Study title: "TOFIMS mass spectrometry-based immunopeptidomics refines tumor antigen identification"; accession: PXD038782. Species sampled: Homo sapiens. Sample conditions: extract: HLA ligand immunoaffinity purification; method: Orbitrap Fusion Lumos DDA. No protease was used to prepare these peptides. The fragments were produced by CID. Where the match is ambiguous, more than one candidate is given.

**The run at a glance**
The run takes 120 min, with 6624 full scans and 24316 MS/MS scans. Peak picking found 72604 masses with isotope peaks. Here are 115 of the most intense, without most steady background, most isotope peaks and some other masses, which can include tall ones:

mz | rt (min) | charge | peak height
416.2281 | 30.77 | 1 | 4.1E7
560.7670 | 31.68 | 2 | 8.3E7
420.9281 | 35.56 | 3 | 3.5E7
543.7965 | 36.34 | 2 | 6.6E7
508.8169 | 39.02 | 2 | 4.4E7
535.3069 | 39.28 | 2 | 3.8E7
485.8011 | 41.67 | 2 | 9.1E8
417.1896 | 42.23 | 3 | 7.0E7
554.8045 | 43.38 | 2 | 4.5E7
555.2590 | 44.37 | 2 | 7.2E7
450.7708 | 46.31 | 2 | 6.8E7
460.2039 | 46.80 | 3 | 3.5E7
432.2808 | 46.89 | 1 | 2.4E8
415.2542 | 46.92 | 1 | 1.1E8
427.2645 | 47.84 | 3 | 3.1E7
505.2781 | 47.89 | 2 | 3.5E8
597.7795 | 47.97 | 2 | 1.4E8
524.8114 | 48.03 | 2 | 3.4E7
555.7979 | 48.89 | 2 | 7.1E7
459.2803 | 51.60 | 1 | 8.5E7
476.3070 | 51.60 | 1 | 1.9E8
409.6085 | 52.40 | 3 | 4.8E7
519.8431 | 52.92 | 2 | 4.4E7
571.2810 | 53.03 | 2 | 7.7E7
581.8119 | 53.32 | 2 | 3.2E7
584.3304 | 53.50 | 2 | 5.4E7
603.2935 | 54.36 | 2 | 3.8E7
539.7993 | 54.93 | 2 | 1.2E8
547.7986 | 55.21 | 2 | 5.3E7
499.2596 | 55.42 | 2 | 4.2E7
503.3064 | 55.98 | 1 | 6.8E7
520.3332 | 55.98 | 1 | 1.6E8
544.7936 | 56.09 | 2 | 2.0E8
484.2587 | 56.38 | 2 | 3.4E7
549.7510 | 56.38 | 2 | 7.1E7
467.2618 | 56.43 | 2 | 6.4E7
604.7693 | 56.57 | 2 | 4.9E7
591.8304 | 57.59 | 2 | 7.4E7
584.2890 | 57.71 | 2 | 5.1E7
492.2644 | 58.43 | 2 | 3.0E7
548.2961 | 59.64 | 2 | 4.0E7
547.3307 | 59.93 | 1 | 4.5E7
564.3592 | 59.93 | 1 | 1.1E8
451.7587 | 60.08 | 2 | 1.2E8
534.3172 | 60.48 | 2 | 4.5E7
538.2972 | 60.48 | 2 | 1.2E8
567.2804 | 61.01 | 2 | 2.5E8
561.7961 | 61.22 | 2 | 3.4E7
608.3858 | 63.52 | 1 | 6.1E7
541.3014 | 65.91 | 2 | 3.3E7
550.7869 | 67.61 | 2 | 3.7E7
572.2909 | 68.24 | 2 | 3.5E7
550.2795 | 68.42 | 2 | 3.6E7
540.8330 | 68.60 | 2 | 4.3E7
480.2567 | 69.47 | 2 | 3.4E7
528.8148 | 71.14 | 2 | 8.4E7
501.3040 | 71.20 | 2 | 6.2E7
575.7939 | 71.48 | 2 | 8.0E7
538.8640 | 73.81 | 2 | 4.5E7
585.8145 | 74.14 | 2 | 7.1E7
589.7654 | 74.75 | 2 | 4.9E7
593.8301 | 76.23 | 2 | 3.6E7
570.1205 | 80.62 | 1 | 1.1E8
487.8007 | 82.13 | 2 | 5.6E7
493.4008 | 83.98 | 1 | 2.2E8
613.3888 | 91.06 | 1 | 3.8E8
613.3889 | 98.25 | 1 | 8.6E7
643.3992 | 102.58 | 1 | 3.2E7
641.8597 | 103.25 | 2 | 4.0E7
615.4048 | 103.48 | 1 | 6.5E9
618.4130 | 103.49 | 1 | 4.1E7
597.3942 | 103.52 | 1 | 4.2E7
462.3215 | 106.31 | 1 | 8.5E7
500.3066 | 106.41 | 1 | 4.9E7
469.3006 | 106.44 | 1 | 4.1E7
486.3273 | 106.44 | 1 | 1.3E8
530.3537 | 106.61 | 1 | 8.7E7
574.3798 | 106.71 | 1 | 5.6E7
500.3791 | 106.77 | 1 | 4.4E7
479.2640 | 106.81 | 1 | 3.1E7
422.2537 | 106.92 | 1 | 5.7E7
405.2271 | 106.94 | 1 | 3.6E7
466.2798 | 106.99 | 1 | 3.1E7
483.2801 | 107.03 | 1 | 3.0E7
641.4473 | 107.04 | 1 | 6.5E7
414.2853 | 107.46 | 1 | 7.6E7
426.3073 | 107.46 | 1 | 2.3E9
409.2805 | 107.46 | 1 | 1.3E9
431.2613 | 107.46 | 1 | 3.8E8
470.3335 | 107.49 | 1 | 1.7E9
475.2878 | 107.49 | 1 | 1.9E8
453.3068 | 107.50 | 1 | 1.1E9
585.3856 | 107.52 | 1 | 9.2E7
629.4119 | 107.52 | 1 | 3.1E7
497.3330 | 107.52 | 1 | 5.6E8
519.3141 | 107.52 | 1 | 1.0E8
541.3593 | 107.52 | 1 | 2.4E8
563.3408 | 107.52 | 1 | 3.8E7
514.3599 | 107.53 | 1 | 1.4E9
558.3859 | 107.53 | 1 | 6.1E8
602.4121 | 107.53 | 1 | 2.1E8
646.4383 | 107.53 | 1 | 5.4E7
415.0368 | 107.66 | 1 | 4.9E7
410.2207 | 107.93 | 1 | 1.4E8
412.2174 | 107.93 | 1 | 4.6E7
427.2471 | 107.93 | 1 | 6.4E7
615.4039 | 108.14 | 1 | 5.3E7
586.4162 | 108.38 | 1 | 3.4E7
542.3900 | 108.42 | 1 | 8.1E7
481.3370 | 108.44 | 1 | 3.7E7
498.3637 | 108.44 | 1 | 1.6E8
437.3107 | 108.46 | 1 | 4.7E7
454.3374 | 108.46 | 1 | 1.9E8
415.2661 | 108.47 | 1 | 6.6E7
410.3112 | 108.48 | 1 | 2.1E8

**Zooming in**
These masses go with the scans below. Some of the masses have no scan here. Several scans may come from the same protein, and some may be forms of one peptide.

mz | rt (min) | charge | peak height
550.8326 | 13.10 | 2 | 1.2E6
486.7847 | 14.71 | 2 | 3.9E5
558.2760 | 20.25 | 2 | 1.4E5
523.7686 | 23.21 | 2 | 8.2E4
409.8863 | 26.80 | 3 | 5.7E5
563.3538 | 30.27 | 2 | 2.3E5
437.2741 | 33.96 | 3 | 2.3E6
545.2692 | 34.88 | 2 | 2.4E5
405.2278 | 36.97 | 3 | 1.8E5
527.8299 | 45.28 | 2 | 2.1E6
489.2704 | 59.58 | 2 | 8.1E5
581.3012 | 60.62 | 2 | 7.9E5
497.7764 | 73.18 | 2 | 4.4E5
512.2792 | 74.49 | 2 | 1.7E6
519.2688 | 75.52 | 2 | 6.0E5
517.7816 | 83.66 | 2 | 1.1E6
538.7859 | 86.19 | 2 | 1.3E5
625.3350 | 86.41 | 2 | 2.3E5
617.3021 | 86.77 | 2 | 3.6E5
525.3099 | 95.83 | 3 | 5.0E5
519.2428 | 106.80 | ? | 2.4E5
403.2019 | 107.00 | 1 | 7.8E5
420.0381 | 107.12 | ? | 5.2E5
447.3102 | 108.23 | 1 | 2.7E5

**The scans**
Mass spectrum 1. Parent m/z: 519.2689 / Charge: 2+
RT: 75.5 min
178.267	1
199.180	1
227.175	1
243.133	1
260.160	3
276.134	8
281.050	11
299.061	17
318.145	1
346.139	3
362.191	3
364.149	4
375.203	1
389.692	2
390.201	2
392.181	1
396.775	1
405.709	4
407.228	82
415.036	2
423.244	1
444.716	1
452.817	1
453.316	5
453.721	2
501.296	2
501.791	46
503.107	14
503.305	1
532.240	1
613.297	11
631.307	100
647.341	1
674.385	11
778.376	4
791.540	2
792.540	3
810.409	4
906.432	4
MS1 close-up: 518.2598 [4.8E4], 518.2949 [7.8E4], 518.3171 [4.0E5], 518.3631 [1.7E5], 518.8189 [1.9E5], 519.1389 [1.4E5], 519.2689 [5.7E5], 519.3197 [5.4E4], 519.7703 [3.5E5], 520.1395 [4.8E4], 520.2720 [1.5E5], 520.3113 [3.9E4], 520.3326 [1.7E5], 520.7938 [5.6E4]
Candidate: EYAPAVFQL 0.99
Protein: Glycosylated lysosomal membrane protein (GLMP, Q8WWB7)
Peaks accounted for: 243.133 y2-NH3 | 260.160 y2 | 276.134 FQ internal | 346.139 b3-H2O | 364.149 b3 | 375.203 VFQ internal | 390.201 y3-NH3 | 407.228 y3 | 532.240 b5 | 613.297 b6-H2O | 631.307 b6 | 674.385 y6 | 778.376 b7 | 906.432 b8

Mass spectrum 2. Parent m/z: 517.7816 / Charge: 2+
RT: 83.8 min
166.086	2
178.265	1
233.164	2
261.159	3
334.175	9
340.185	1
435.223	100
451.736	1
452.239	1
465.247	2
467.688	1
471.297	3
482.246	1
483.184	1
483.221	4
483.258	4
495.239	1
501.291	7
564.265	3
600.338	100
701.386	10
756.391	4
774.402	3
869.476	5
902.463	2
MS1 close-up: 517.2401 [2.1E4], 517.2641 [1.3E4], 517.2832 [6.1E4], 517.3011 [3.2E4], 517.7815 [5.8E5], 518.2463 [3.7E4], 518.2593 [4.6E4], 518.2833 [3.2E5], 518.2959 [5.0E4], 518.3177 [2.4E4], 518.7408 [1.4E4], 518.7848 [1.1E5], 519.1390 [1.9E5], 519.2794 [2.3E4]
Candidate: IFPLETPAF 0.99
Protein: GMP synthase [glutamine-hydrolyzing] (GMPS, P49915)
Peaks accounted for: 166.086 y1 | 233.164 a2 | 261.159 b2 | 334.175 y3 | 340.185 PLE internal | 435.223 y4 | 471.297 b4 | 564.265 y5 | 600.338 b5 | 701.386 b6 | 756.391 y7-H2O | 774.402 y7 | 869.476 b8

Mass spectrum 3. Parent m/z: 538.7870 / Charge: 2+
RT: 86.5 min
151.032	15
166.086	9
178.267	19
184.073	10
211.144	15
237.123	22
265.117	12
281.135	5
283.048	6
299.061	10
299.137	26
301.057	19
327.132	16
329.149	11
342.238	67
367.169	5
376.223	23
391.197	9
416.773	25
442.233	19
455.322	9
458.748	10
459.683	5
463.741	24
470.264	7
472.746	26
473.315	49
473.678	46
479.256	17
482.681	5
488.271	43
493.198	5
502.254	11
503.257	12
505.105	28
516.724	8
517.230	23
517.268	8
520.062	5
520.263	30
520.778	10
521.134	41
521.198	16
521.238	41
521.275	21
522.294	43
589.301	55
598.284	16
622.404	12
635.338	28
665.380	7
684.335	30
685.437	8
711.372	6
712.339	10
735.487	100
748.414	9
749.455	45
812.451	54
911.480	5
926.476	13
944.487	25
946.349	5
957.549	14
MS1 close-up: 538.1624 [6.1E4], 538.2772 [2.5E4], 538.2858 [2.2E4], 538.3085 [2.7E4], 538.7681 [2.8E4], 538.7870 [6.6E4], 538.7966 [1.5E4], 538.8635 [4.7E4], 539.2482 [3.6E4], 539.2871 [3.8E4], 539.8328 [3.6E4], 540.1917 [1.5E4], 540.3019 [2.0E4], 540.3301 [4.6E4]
Candidate: VTSTVFLYF 0.90
Protein: Protein lifeguard 4 (TMBIM4, Q9HC24)
Peaks accounted for: 166.086 y1 | 329.149 y2 | 442.233 y3 | 470.264 b5-H2O | 488.271 b5 | 589.301 y4 | 635.338 b6 | 911.480 b8

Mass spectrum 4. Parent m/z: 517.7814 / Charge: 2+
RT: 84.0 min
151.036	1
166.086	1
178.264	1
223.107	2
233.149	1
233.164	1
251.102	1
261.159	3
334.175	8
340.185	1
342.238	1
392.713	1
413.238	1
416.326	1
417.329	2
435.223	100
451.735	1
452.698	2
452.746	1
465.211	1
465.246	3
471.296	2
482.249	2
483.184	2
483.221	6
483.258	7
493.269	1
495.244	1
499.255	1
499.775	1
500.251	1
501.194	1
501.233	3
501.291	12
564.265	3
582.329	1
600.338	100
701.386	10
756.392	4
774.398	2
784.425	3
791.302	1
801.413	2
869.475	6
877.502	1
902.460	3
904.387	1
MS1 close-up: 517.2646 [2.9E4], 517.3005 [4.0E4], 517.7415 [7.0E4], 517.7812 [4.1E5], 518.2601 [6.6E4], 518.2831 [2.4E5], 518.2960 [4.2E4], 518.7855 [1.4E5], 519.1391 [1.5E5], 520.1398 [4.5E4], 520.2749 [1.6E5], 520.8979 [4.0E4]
Same precursor as scan 2 and at about the same time. Shared peaks include that scan's b5, b6, b8, y1, y3, y4, y5 and y7.
Candidate: IFPLETPAF 0.99
Protein: GMP synthase [glutamine-hydrolyzing] (GMPS, P49915)
Peaks accounted for: 166.086 y1 | 233.164 a2 | 261.159 b2 | 334.175 y3 | 340.185 PLE internal | 435.223 y4 | 471.296 b4 | 564.265 y5 | 582.329 b5-H2O | 600.338 b5 | 701.386 b6 | 756.392 y7-H2O | 774.398 y7 | 869.475 b8

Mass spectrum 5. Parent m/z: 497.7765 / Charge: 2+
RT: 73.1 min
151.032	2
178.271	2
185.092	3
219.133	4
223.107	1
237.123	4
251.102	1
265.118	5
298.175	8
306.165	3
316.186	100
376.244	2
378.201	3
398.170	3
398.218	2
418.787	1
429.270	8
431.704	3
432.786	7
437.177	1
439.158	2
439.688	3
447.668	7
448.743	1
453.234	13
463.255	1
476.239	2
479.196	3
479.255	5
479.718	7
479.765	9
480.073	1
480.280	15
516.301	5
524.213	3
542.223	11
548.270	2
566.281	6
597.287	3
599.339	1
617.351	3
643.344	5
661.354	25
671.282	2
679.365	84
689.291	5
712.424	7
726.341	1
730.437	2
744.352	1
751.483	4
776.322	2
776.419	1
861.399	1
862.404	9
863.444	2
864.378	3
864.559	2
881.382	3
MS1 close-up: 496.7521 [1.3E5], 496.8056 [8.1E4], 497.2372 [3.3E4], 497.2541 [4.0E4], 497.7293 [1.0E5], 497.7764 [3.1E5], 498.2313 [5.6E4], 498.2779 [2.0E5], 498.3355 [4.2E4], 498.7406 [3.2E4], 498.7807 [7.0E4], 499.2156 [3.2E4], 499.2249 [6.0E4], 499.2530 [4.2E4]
Candidate: TYLTSIPSL 0.99
Protein: Guanine nucleotide exchange factor DBS (MCF2L, O15068)
Peaks accounted for: 185.092 PS internal | 219.133 y2 | 237.123 a2 | 265.118 b2 | 298.175 y3-H2O | 316.186 y3 | 378.201 b3 | 429.270 y4 | 516.301 y5 | 548.270 b5-H2O | 566.281 b5 | 599.339 y6-H2O | 617.351 y6 | 661.354 b6-H2O | 679.365 b6 | 712.424 y7-H2O | 730.437 y7 | 776.419 b7 | 863.444 b8
Looks chimeric with: SYFGSFSSL, charge 2, m/z 497.73; its peaks: 251.102 b2 | 306.165 y3 | 398.170 b3 | 453.234 y4 | 542.223 b5 | 597.287 y6 | 689.291 b6 | 744.352 y7 | 776.322 b7

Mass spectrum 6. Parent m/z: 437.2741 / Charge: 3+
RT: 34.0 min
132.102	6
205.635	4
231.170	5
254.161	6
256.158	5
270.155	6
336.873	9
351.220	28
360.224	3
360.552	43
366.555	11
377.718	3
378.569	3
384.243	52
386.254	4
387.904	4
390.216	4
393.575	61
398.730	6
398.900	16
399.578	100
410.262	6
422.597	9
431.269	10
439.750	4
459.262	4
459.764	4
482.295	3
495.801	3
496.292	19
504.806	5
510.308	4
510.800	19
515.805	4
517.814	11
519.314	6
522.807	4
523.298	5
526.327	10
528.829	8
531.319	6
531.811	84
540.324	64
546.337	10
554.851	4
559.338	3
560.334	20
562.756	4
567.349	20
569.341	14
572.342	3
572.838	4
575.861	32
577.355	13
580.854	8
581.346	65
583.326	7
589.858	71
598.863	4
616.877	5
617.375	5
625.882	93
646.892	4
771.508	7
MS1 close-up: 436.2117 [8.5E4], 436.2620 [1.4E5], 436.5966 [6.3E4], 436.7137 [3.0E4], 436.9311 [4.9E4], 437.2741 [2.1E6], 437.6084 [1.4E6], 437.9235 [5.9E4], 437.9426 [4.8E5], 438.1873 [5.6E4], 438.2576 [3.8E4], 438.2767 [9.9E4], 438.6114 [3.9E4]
Candidate: RPRETRVIAVL 0.99
Protein: MHC class II transactivator (CIITA, P33076)
Peaks accounted for: 132.102 y1 | 205.635 b3++ | 231.170 y2 | 254.161 b2 | 270.155 b4++ | 386.254 y7++ | 390.216 b6-NH3++ | 398.730 b6++ | 410.262 b3 | 431.269 prec-H2O+++ | 439.750 b7-NH3++ | 495.801 b8-H2O++ | 496.292 b8-NH3++ | 504.806 b8++ | 528.829 y9++ | 531.319 b9-H2O++ | 531.811 b9-NH3++ | 540.324 b9++ | 577.355 y10++ | 580.854 b10-H2O++ | 581.346 b10-NH3++ | 589.858 b10++ | 771.508 y7

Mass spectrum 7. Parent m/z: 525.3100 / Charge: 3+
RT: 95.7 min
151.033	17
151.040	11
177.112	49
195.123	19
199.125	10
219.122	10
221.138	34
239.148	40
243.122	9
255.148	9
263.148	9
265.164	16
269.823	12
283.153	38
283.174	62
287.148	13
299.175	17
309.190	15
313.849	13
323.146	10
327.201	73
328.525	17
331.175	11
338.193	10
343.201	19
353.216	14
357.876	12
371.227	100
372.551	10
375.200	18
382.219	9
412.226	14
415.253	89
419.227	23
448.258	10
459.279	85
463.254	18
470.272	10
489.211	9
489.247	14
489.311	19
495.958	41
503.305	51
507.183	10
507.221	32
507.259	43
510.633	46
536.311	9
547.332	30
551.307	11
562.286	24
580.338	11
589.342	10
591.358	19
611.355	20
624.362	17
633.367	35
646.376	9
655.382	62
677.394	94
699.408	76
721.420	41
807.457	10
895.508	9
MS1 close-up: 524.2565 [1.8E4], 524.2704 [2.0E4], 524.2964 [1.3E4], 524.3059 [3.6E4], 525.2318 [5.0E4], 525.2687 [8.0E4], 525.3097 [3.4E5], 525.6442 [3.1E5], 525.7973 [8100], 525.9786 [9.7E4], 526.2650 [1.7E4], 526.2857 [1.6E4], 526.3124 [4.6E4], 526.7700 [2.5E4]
Candidate: unknown

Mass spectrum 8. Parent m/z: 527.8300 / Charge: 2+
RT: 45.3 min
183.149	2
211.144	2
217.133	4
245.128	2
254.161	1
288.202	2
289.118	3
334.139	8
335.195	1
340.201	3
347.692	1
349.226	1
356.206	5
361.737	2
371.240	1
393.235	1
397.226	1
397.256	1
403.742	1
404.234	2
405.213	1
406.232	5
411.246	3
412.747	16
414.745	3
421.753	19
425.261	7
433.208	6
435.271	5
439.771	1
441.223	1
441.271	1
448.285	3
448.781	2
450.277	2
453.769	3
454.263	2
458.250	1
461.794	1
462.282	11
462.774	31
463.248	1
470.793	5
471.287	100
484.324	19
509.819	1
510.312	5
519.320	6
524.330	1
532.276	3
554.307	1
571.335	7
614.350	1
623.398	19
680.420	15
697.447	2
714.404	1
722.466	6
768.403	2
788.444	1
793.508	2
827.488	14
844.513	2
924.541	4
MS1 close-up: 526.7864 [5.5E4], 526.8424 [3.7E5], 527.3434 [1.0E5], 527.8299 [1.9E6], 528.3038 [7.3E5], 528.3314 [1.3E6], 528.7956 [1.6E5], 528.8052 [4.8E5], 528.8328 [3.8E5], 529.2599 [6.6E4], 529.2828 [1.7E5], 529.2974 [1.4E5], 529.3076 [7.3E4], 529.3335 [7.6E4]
Candidate: LPFGRPRVL 0.99
Protein: Ectonucleotide pyrophosphatase/phosphodiesterase family member 3 (ENPP3, O14638)
Peaks accounted for: 183.149 a2 | 211.144 b2 | 217.133 PF-CO internal | 245.128 PF internal | 254.161 RP internal | 340.201 b3-H2O | 349.226 y6++ | 397.226 b4-H2O | 403.742 b7-H2O++ | 404.234 b7-NH3++ | 412.747 b7++ | 453.769 b8-NH3++ | 458.250 PFGR internal | 462.282 b8++ | 462.774 y8-NH3++ | 471.287 y8++ | 484.324 y4 | 519.320 prec-NH3++ | 554.307 b5-NH3 | 571.335 b5 | 623.398 y5-NH3 | 680.420 y6-NH3 | 697.447 y6 | 827.488 y7-NH3 | 844.513 y7 | 924.541 y8-NH3

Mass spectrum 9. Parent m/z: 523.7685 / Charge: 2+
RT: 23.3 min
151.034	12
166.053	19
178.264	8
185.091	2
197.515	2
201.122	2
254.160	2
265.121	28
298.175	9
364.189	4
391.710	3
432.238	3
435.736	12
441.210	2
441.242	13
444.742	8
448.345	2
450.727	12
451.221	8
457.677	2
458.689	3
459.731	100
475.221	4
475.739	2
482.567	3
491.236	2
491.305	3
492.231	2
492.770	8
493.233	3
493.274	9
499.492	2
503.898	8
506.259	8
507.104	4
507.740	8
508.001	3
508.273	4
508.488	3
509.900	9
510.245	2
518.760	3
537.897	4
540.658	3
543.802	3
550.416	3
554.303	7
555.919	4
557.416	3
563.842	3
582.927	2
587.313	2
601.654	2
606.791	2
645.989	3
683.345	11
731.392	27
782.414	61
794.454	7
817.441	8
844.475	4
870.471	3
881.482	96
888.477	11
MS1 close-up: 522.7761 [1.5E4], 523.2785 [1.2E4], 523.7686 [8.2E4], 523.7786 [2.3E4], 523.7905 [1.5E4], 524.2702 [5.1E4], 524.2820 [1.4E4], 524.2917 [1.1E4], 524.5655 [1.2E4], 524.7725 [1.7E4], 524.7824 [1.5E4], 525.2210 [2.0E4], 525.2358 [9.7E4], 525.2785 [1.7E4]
Candidate: TPRAQEVVM[+15.9949] 0.99
Protein: Lysyl oxidase homolog 4 (LOXL4, Q96JB6)
Peaks accounted for: 166.053 y1 | 201.122 y2-CH4SO | 254.160 PR internal | 265.121 y2 | 364.189 y3 | 391.710 b7++ | 432.238 b8-H2O++ | 441.242 b8++ | 475.221 y4-H2O | 493.233 y4 | 554.303 b5 | 683.345 b6 | 782.414 b7 | 881.482 b8

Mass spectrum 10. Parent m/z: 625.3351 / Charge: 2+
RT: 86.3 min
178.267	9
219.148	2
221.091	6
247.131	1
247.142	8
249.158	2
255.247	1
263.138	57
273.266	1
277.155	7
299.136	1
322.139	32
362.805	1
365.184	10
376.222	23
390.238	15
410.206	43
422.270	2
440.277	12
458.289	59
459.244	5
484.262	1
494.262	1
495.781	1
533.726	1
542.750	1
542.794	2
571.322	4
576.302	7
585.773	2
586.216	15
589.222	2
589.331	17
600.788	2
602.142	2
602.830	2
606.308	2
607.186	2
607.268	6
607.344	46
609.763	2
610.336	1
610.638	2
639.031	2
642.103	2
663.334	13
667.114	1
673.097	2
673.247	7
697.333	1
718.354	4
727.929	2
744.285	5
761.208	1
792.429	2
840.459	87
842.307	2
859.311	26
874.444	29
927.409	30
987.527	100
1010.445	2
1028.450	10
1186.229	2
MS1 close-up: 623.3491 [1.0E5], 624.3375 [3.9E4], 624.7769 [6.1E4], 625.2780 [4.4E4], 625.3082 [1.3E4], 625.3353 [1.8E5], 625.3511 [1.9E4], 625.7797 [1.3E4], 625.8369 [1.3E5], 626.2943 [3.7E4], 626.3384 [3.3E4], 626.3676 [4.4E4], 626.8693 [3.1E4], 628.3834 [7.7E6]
Candidate: VFYPPNGVIPF 0.99
Protein: TBC1 domain family member 19 (TBC1D19, Q8N5T2)
Peaks accounted for: 219.148 a2 | 247.142 b2 | 263.138 y2 | 376.222 y3 | 410.206 b3 | 718.354 b6 | 840.459 y8 | 874.444 b8 | 987.527 b9

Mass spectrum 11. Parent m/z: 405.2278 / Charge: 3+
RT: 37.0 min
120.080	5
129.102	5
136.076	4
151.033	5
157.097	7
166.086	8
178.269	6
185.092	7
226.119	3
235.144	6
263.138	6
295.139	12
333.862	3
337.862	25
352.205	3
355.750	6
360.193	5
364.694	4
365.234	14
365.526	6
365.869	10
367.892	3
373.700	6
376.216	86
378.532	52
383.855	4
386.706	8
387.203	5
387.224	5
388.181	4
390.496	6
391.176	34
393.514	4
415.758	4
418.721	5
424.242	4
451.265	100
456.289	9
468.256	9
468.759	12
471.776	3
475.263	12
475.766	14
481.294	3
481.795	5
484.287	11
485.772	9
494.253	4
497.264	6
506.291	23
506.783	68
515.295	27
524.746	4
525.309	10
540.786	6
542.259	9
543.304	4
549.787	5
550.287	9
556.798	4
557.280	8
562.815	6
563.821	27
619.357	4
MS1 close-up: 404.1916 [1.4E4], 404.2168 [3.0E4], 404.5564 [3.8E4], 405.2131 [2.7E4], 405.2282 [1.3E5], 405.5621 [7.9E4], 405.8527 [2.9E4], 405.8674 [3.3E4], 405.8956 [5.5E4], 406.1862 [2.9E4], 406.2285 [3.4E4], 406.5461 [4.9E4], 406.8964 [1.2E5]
Candidate: SPQPGKLRSPF 0.99
Protein: Drebrin-like protein (DBNL, Q9UJU6)
Peaks accounted for: 120.080 Imm-F | 157.097 a2 | 166.086 y1 | 185.092 b2 | 263.138 y2 | 295.139 b3-H2O | 376.216 y10+++ | 424.242 b8-NH3++ | 451.265 y8++ | 506.291 y9-H2O++ | 506.783 y9-NH3++ | 515.295 y9++ | 563.821 y10++ | 619.357 y5

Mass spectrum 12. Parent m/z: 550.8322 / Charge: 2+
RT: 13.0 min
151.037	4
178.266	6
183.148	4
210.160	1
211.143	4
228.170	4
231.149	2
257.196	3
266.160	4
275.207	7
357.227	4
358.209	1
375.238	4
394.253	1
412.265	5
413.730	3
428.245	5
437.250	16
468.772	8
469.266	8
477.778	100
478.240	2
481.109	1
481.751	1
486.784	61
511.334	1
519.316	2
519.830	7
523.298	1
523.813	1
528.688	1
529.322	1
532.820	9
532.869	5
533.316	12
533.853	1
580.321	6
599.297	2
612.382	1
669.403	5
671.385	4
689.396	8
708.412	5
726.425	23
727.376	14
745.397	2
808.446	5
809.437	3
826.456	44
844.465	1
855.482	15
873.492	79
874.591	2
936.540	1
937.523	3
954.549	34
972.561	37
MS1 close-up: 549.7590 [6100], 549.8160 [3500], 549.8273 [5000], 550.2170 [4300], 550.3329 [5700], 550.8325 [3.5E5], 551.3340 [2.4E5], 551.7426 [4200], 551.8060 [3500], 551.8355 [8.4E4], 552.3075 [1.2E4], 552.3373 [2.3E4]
Candidate: KVFGGTVHKK 0.99
Protein: GMP synthase [glutamine-hydrolyzing] (GMPS, P49915)
Peaks accounted for: 210.160 b2-H2O | 211.143 b2-NH3 | 228.170 b2 | 257.196 y2-H2O | 266.160 HK internal | 275.207 y2 | 357.227 b3-H2O | 358.209 b3-NH3 | 375.238 b3 | 394.253 y3-H2O | 412.265 y3 | 413.730 b8++ | 428.245 y8-H2O++ | 437.250 y8++ | 468.772 b9-H2O++ | 469.266 b9-NH3++ | 477.778 b9++ | 486.784 y9++ | 511.334 y4 | 612.382 y5 | 669.403 y6 | 671.385 b7-H2O | 689.396 b7 | 708.412 y7-H2O | 726.425 y7 | 808.446 b8-H2O | 826.456 b8 | 855.482 y8-H2O | 873.492 y8 | 936.540 b9-H2O | 937.523 b9-NH3 | 954.549 b9 | 972.561 y9

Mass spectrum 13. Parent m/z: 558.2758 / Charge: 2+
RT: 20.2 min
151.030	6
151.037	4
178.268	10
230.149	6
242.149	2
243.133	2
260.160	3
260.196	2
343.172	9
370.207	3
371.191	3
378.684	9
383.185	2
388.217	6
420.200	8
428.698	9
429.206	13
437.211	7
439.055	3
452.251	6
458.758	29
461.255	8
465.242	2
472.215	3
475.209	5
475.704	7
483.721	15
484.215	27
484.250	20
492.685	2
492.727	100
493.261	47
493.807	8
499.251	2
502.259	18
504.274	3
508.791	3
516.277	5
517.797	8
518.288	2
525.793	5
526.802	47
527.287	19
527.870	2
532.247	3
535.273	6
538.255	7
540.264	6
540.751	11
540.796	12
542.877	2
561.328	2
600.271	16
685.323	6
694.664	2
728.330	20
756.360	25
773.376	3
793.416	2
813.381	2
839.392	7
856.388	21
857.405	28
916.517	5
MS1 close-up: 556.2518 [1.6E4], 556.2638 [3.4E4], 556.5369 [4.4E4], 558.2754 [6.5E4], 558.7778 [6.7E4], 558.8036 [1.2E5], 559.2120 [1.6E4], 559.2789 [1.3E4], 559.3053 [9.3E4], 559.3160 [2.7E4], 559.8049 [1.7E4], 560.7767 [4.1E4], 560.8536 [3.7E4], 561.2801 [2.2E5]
Candidate: DAREQQQQI 0.99
Protein: E3 ubiquitin-protein transferase RMND5B (RMND5B, Q96G75)
Peaks accounted for: 242.149 y2-H2O | 243.133 y2-NH3 | 260.160 y2 | 343.172 b3 | 370.207 y3-H2O | 371.191 y3-NH3 | 388.217 y3 | 428.698 b7++ | 465.242 y7++ | 472.215 b4 | 483.721 b8-H2O++ | 484.215 b8-NH3++ | 492.727 b8++ | 499.251 y4-NH3 | 516.277 y4 | 600.271 b5 | 728.330 b6 | 773.376 y6 | 856.388 b7

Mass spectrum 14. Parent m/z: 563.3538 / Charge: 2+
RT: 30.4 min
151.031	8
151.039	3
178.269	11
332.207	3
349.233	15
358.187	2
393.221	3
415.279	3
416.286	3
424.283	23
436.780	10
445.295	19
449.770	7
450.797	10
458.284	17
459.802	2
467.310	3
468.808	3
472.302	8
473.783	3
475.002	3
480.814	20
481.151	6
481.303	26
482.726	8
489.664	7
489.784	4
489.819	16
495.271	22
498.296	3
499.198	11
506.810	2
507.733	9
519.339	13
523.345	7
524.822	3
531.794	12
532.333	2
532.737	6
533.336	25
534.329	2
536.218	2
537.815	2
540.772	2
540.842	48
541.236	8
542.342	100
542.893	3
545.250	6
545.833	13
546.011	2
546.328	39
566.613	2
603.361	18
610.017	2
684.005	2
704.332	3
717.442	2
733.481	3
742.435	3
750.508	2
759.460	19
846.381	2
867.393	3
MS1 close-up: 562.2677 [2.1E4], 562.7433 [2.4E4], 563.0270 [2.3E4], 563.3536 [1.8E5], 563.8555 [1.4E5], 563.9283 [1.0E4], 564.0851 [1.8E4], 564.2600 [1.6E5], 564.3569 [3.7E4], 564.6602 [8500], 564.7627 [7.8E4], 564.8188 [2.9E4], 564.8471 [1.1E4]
Candidate: LPRRPLRAF 0.99
Protein: TRAF-type zinc finger domain-containing protein 1 (TRAFD1, O14545)
Peaks accounted for: 349.233 b3-H2O | 393.221 y3 | 436.780 b7-NH3++ | 445.295 b7++ | 449.770 y7-NH3++ | 458.284 y7++ | 472.302 b8-NH3++ | 480.814 b8++ | 498.296 y8-NH3++ | 506.810 y8++ | 523.345 b4 | 603.361 y5 | 733.481 b6 | 742.435 y6-NH3 | 759.460 y6

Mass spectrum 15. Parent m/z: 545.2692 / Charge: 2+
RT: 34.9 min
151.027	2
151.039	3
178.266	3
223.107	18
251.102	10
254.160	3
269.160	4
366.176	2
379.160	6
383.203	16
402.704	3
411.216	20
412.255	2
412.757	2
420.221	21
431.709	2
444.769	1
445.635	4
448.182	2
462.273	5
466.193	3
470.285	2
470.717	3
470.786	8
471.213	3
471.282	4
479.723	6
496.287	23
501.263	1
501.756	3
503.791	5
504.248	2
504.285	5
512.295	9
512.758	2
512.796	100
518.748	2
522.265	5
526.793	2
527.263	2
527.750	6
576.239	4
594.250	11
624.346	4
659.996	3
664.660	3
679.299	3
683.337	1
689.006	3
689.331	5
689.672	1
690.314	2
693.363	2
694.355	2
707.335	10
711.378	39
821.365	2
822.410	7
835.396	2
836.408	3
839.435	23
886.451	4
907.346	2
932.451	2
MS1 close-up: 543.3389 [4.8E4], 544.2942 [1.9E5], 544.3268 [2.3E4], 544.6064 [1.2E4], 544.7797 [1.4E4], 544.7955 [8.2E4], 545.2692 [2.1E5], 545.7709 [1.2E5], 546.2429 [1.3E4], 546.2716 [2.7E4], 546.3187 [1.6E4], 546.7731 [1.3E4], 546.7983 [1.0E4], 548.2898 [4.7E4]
Candidate: SYQSQINHI 0.99
Protein: ATP-dependent RNA helicase DDX50 (DDX50, Q9BQ39)
Peaks accounted for: 223.107 a2 | 251.102 b2 | 269.160 y2 | 366.176 y3-NH3 | 379.160 b3 | 383.203 y3 | 411.216 y7-H2O++ | 420.221 y7++ | 448.182 b4-H2O | 466.193 b4 | 470.717 b8-H2O++ | 471.213 b8-NH3++ | 479.723 b8++ | 496.287 y4 | 501.756 y8++ | 576.239 b5-H2O | 594.250 b5 | 624.346 y5 | 689.331 b6-H2O | 690.314 b6-NH3 | 693.363 y6-H2O | 694.355 y6-NH3 | 707.335 b6 | 711.378 y6 | 822.410 y7-NH3 | 839.435 y7

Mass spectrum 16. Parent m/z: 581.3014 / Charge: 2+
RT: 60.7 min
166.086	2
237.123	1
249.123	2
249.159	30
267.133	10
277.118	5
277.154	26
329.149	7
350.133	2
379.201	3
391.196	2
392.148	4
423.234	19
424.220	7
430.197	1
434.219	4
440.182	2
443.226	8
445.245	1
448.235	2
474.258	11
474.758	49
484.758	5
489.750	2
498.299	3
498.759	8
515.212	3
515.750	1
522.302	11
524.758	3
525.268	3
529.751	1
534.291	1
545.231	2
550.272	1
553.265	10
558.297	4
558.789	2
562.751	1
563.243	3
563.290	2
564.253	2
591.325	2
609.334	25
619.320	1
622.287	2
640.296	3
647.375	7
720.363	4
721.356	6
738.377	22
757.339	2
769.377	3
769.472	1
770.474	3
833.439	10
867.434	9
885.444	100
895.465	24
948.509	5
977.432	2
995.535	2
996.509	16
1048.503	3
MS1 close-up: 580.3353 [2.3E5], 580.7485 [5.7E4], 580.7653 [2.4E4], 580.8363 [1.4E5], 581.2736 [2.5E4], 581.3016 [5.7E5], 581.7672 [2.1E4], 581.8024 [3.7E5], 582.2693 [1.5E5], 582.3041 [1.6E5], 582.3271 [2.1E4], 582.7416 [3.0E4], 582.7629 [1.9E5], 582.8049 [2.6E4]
Candidate: LYFESVRTF 0.99
Protein: Protein lifeguard 4 (TMBIM4, Q9HC24)
Peaks accounted for: 166.086 y1 | 249.123 y2-H2O | 249.159 a2 | 267.133 y2 | 277.118 FE internal | 277.154 b2 | 423.234 y3 | 424.220 b3 | 434.219 y7-H2O++ | 440.182 YFE internal | 443.226 y7++ | 448.235 b7++ | 489.750 b8-H2O++ | 498.759 b8++ | 515.750 y8-H2O++ | 522.302 y4 | 524.758 y8++ | 525.268 a4 | 553.265 b4 | 591.325 y5-H2O | 609.334 y5 | 622.287 b5-H2O | 640.296 b5 | 720.363 y6-H2O | 721.356 b6-H2O | 738.377 y6 | 867.434 y7-H2O | 885.444 y7 | 895.465 b7 | 996.509 b8 | 1048.503 y8
Looks chimeric with: LYKELGEYF, charge 2, m/z 581.29; its peaks: 329.149 y2 | 515.212 y4 | 534.291 b4 | 647.375 b5 | 757.339 y6 | 833.439 b7

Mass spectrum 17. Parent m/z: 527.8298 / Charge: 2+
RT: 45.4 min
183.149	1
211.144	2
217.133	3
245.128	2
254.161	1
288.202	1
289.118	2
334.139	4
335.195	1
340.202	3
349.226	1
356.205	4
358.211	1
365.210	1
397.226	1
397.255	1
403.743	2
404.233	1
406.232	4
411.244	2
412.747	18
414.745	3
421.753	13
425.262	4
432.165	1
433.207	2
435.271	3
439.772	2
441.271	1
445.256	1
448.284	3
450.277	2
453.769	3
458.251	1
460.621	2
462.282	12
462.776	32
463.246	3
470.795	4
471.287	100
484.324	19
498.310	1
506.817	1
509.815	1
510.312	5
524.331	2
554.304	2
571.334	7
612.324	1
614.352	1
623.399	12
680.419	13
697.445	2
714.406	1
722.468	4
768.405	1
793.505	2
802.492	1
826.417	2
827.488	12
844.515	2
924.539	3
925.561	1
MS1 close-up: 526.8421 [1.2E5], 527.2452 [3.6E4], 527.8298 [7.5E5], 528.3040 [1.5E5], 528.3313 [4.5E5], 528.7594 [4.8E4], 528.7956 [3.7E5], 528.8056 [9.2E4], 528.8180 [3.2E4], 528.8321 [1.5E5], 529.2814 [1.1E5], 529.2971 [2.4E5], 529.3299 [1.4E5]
Same precursor as scan 8 and at about the same time. The peaks in common include scan 8's b5, b7++, b8++, y4, y6, y6++, y7 and y8++.
Candidate: LPFGRPRVL 0.99
Protein: Ectonucleotide pyrophosphatase/phosphodiesterase family member 3 (ENPP3, O14638)
Peaks accounted for: 183.149 a2 | 211.144 b2 | 217.133 PF-CO internal | 245.128 PF internal | 254.161 RP internal | 340.202 b3-H2O | 349.226 y6++ | 358.211 b3 | 397.226 b4-H2O | 403.743 b7-H2O++ | 404.233 b7-NH3++ | 412.747 b7++ | 453.769 b8-NH3++ | 458.251 PFGR internal | 462.282 b8++ | 462.776 y8-NH3++ | 471.287 y8++ | 484.324 y4 | 554.304 b5-NH3 | 571.334 b5 | 623.399 y5-NH3 | 680.419 y6-NH3 | 697.445 y6 | 827.488 y7-NH3 | 844.515 y7 | 924.539 y8-NH3

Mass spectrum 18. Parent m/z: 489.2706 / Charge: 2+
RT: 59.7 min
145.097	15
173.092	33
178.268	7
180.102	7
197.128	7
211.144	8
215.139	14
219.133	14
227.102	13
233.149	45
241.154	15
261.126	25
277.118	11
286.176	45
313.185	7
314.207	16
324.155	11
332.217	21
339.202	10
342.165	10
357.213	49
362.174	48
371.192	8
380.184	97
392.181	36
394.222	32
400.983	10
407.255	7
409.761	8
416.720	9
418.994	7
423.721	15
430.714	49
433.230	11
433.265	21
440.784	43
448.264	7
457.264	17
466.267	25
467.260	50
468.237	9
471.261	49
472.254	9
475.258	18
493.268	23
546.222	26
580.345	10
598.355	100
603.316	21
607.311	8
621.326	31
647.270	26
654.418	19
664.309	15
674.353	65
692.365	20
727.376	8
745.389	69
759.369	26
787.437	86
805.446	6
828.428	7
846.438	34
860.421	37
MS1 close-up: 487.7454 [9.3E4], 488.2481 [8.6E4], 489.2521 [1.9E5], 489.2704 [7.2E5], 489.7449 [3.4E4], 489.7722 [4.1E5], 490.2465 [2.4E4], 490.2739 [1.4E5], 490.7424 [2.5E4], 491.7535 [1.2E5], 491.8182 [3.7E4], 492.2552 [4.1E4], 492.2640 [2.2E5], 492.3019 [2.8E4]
Candidate: TALAQIM[+15.9949]TI 0.99
Protein: Cell division cycle 7-related protein kinase (CDC7, O00311)
Peaks accounted for: 145.097 a2 | 173.092 b2 | 215.139 y2-H2O | 233.149 y2 | 261.126 IM[+15.9949] internal | 286.176 b3 | 313.185 LAQ internal | 339.202 b4-H2O | 357.213 b4 | 362.174 y3-H2O | 380.184 y3 | 467.260 b5-H2O | 475.258 y4-H2O | 493.268 y4 | 580.345 b6-H2O | 598.355 b6 | 603.316 y5-H2O | 621.326 y5 | 674.353 y6-H2O | 692.365 y6 | 727.376 b7-H2O | 745.389 b7 | 787.437 y7-H2O | 805.446 y7 | 828.428 b8-H2O | 846.438 b8

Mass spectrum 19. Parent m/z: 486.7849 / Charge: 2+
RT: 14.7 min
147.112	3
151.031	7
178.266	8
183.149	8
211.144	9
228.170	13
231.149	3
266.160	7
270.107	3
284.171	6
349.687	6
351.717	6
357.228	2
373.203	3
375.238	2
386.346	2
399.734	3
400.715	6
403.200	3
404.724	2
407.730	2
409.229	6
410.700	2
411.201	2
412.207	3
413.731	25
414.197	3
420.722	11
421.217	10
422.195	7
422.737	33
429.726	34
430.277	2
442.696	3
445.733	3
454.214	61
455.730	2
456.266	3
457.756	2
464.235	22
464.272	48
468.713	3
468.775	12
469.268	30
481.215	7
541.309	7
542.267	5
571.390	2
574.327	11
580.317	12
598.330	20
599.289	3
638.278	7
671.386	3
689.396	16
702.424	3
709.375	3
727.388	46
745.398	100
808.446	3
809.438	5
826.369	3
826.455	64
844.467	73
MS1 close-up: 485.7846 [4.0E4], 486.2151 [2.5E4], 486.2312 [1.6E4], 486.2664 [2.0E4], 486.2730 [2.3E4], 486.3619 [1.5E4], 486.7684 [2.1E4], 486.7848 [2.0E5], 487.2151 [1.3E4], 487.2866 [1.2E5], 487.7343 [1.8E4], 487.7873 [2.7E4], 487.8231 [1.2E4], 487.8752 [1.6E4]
Against scan 12, the neutral mass is about 128.09 Da lighter. The peaks in common include that scan's b2, b3, b7, b8 and b8++. Shifted by that mass: scan 12's y2 to 147.112 (y1 here), y3 to 284.171 (y2 here), y6 to 541.309 (y5 here), y7 to 598.330 (y6 here), y8 to 745.398 (y7 here).
Candidate: KVFGGTVHK 0.99
Protein: GMP synthase [glutamine-hydrolyzing] (GMPS, P49915)
Peaks accounted for: 147.112 y1 | 211.144 b2-NH3 | 228.170 b2 | 266.160 y2-H2O | 284.171 y2 | 357.228 b3-H2O | 373.203 y7++ | 375.238 b3 | 404.724 b8-H2O++ | 413.731 b8++ | 422.737 y8++ | 541.309 y5 | 580.317 y6-H2O | 598.330 y6 | 671.386 b7-H2O | 689.396 b7 | 727.388 y7-H2O | 745.398 y7 | 808.446 b8-H2O | 826.455 b8 | 844.467 y8

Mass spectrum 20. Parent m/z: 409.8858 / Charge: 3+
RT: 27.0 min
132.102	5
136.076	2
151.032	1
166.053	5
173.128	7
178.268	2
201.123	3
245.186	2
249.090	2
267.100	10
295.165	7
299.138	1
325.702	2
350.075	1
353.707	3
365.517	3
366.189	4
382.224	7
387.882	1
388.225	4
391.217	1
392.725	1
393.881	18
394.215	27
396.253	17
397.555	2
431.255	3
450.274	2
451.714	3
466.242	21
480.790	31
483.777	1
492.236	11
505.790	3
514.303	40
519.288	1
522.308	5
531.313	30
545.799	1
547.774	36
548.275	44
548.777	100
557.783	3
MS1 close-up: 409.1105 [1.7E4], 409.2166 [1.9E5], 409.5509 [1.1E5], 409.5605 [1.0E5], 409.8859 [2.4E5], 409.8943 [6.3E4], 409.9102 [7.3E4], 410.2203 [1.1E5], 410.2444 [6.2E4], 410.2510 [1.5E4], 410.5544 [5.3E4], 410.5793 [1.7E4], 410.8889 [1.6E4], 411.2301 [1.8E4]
Candidate: no reliable match

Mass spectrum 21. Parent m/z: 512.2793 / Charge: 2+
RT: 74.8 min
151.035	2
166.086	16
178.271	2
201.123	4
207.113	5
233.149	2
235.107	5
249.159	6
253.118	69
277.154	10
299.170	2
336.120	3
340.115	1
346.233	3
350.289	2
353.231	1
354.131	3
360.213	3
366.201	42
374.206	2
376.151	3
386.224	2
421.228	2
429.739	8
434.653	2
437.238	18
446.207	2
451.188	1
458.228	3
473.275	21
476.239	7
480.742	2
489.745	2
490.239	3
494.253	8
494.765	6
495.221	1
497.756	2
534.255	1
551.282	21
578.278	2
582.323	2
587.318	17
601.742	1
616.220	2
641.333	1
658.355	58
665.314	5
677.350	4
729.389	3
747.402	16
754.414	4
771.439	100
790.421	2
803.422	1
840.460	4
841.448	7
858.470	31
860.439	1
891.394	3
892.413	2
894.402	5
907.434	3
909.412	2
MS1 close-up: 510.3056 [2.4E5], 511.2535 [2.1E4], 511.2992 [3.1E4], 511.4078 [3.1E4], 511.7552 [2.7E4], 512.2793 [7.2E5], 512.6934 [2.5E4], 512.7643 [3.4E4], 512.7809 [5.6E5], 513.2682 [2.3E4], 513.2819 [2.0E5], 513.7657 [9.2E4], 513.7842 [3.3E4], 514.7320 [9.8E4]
Candidate: IYPVNAISF 0.99
Protein: Mitotic checkpoint protein BUB3 (BUB3, O43684)
Peaks accounted for: 166.086 y1 | 201.123 IS internal | 235.107 y2-H2O | 249.159 a2 | 253.118 y2 | 277.154 b2 | 299.170 NAI internal | 366.201 y3 | 374.206 b3 | 437.238 y4 | 473.275 b4 | 534.255 y5-NH3 | 551.282 y5 | 582.323 PVNAIS internal | 587.318 b5 | 641.333 b6-NH3 | 658.355 b6 | 729.389 y7-H2O | 747.402 y7 | 754.414 b7-NH3 | 771.439 b7 | 840.460 b8-H2O | 841.448 b8-NH3 | 858.470 b8

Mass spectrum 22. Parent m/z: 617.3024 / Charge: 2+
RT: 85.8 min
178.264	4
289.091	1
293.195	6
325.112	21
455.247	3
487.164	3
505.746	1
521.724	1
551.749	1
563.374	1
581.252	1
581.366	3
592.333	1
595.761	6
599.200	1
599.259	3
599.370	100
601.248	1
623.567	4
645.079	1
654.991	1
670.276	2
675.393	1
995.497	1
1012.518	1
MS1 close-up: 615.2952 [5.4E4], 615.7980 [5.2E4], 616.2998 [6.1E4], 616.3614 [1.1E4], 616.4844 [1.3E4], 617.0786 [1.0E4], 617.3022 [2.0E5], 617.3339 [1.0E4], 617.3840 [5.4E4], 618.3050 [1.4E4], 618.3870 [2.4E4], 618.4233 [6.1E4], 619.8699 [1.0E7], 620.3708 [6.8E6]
Candidate: none found

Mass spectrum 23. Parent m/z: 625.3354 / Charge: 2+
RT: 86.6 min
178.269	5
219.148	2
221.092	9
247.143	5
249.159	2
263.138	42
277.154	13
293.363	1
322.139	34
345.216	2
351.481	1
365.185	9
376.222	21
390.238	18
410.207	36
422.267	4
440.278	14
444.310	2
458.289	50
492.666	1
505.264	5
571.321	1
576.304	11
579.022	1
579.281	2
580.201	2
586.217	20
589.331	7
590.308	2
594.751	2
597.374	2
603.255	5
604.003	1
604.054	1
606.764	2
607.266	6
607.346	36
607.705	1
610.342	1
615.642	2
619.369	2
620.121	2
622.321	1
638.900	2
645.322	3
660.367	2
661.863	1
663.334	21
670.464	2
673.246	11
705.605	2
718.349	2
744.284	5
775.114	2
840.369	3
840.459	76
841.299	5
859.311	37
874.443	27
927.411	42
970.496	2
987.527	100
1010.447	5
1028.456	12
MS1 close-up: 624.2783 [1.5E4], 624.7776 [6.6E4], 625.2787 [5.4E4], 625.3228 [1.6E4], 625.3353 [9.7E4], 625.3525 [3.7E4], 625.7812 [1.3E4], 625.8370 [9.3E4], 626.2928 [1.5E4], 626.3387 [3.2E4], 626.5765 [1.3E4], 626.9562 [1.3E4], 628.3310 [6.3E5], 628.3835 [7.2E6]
The same precursor as scan 10 and at about the same time. The peaks in common include scan 10's b2, b3, b6, b8, b9, y2, y3 and y8.
Candidate: VFYPPNGVIPF 0.98
Protein: TBC1 domain family member 19 (TBC1D19, Q8N5T2)
Peaks accounted for: 219.148 a2 | 247.143 b2 | 263.138 y2 | 376.222 y3 | 410.207 b3 | 718.349 b6 | 840.459 y8 | 874.443 b8 | 970.496 b9-NH3 | 987.527 b9

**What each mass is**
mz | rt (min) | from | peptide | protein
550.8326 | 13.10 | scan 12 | KVFGGTVHKK | GMPS
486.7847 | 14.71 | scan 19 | KVFGGTVHK | GMPS
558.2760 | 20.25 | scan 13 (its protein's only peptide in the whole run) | DAREQQQQI | RMND5B (rests on one peptide)
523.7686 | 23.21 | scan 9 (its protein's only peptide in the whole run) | TPRAQEVVM[+15.9949] | LOXL4 (rests on one peptide)
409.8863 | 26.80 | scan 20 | unknown | -
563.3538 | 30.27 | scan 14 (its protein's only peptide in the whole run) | LPRRPLRAF | TRAFD1 (rests on one peptide)
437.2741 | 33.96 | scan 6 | RPRETRVIAVL | CIITA
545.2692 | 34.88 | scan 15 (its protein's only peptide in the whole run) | SYQSQINHI | DDX50 (rests on one peptide)
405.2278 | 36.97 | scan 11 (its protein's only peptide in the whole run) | SPQPGKLRSPF | DBNL (rests on one peptide)
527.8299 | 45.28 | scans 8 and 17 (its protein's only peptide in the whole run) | LPFGRPRVL | ENPP3 (rests on one peptide)
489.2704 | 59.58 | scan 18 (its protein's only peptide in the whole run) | TALAQIM[+15.9949]TI | CDC7 (rests on one peptide)
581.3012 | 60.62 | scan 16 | LYFESVRTF | TMBIM4
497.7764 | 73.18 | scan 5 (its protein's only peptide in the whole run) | TYLTSIPSL | MCF2L (rests on one peptide)
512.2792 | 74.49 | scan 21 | IYPVNAISF | BUB3
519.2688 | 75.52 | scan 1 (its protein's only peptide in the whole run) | EYAPAVFQL | GLMP (rests on one peptide)
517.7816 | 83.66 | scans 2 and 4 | IFPLETPAF | GMPS
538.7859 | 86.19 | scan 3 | VTSTVFLYF | TMBIM4
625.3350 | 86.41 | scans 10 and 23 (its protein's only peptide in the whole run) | VFYPPNGVIPF | TBC1D19 (rests on one peptide)
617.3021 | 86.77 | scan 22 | unknown | -
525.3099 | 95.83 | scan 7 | unknown | -
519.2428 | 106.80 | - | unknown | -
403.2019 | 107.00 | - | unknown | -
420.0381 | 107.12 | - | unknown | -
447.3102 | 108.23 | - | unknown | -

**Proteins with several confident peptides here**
- Scans 2, 4, 12 and 19: 3 peptides of GMP synthase [glutamine-hydrolyzing] (GMPS, P49915). These scans cover residues 54-62 and 112-121 of its 693 residues.
- Scans 3 and 16: 2 peptides of Protein lifeguard 4 (TMBIM4, Q9HC24). These scans cover residues 51-65 of its 238 residues.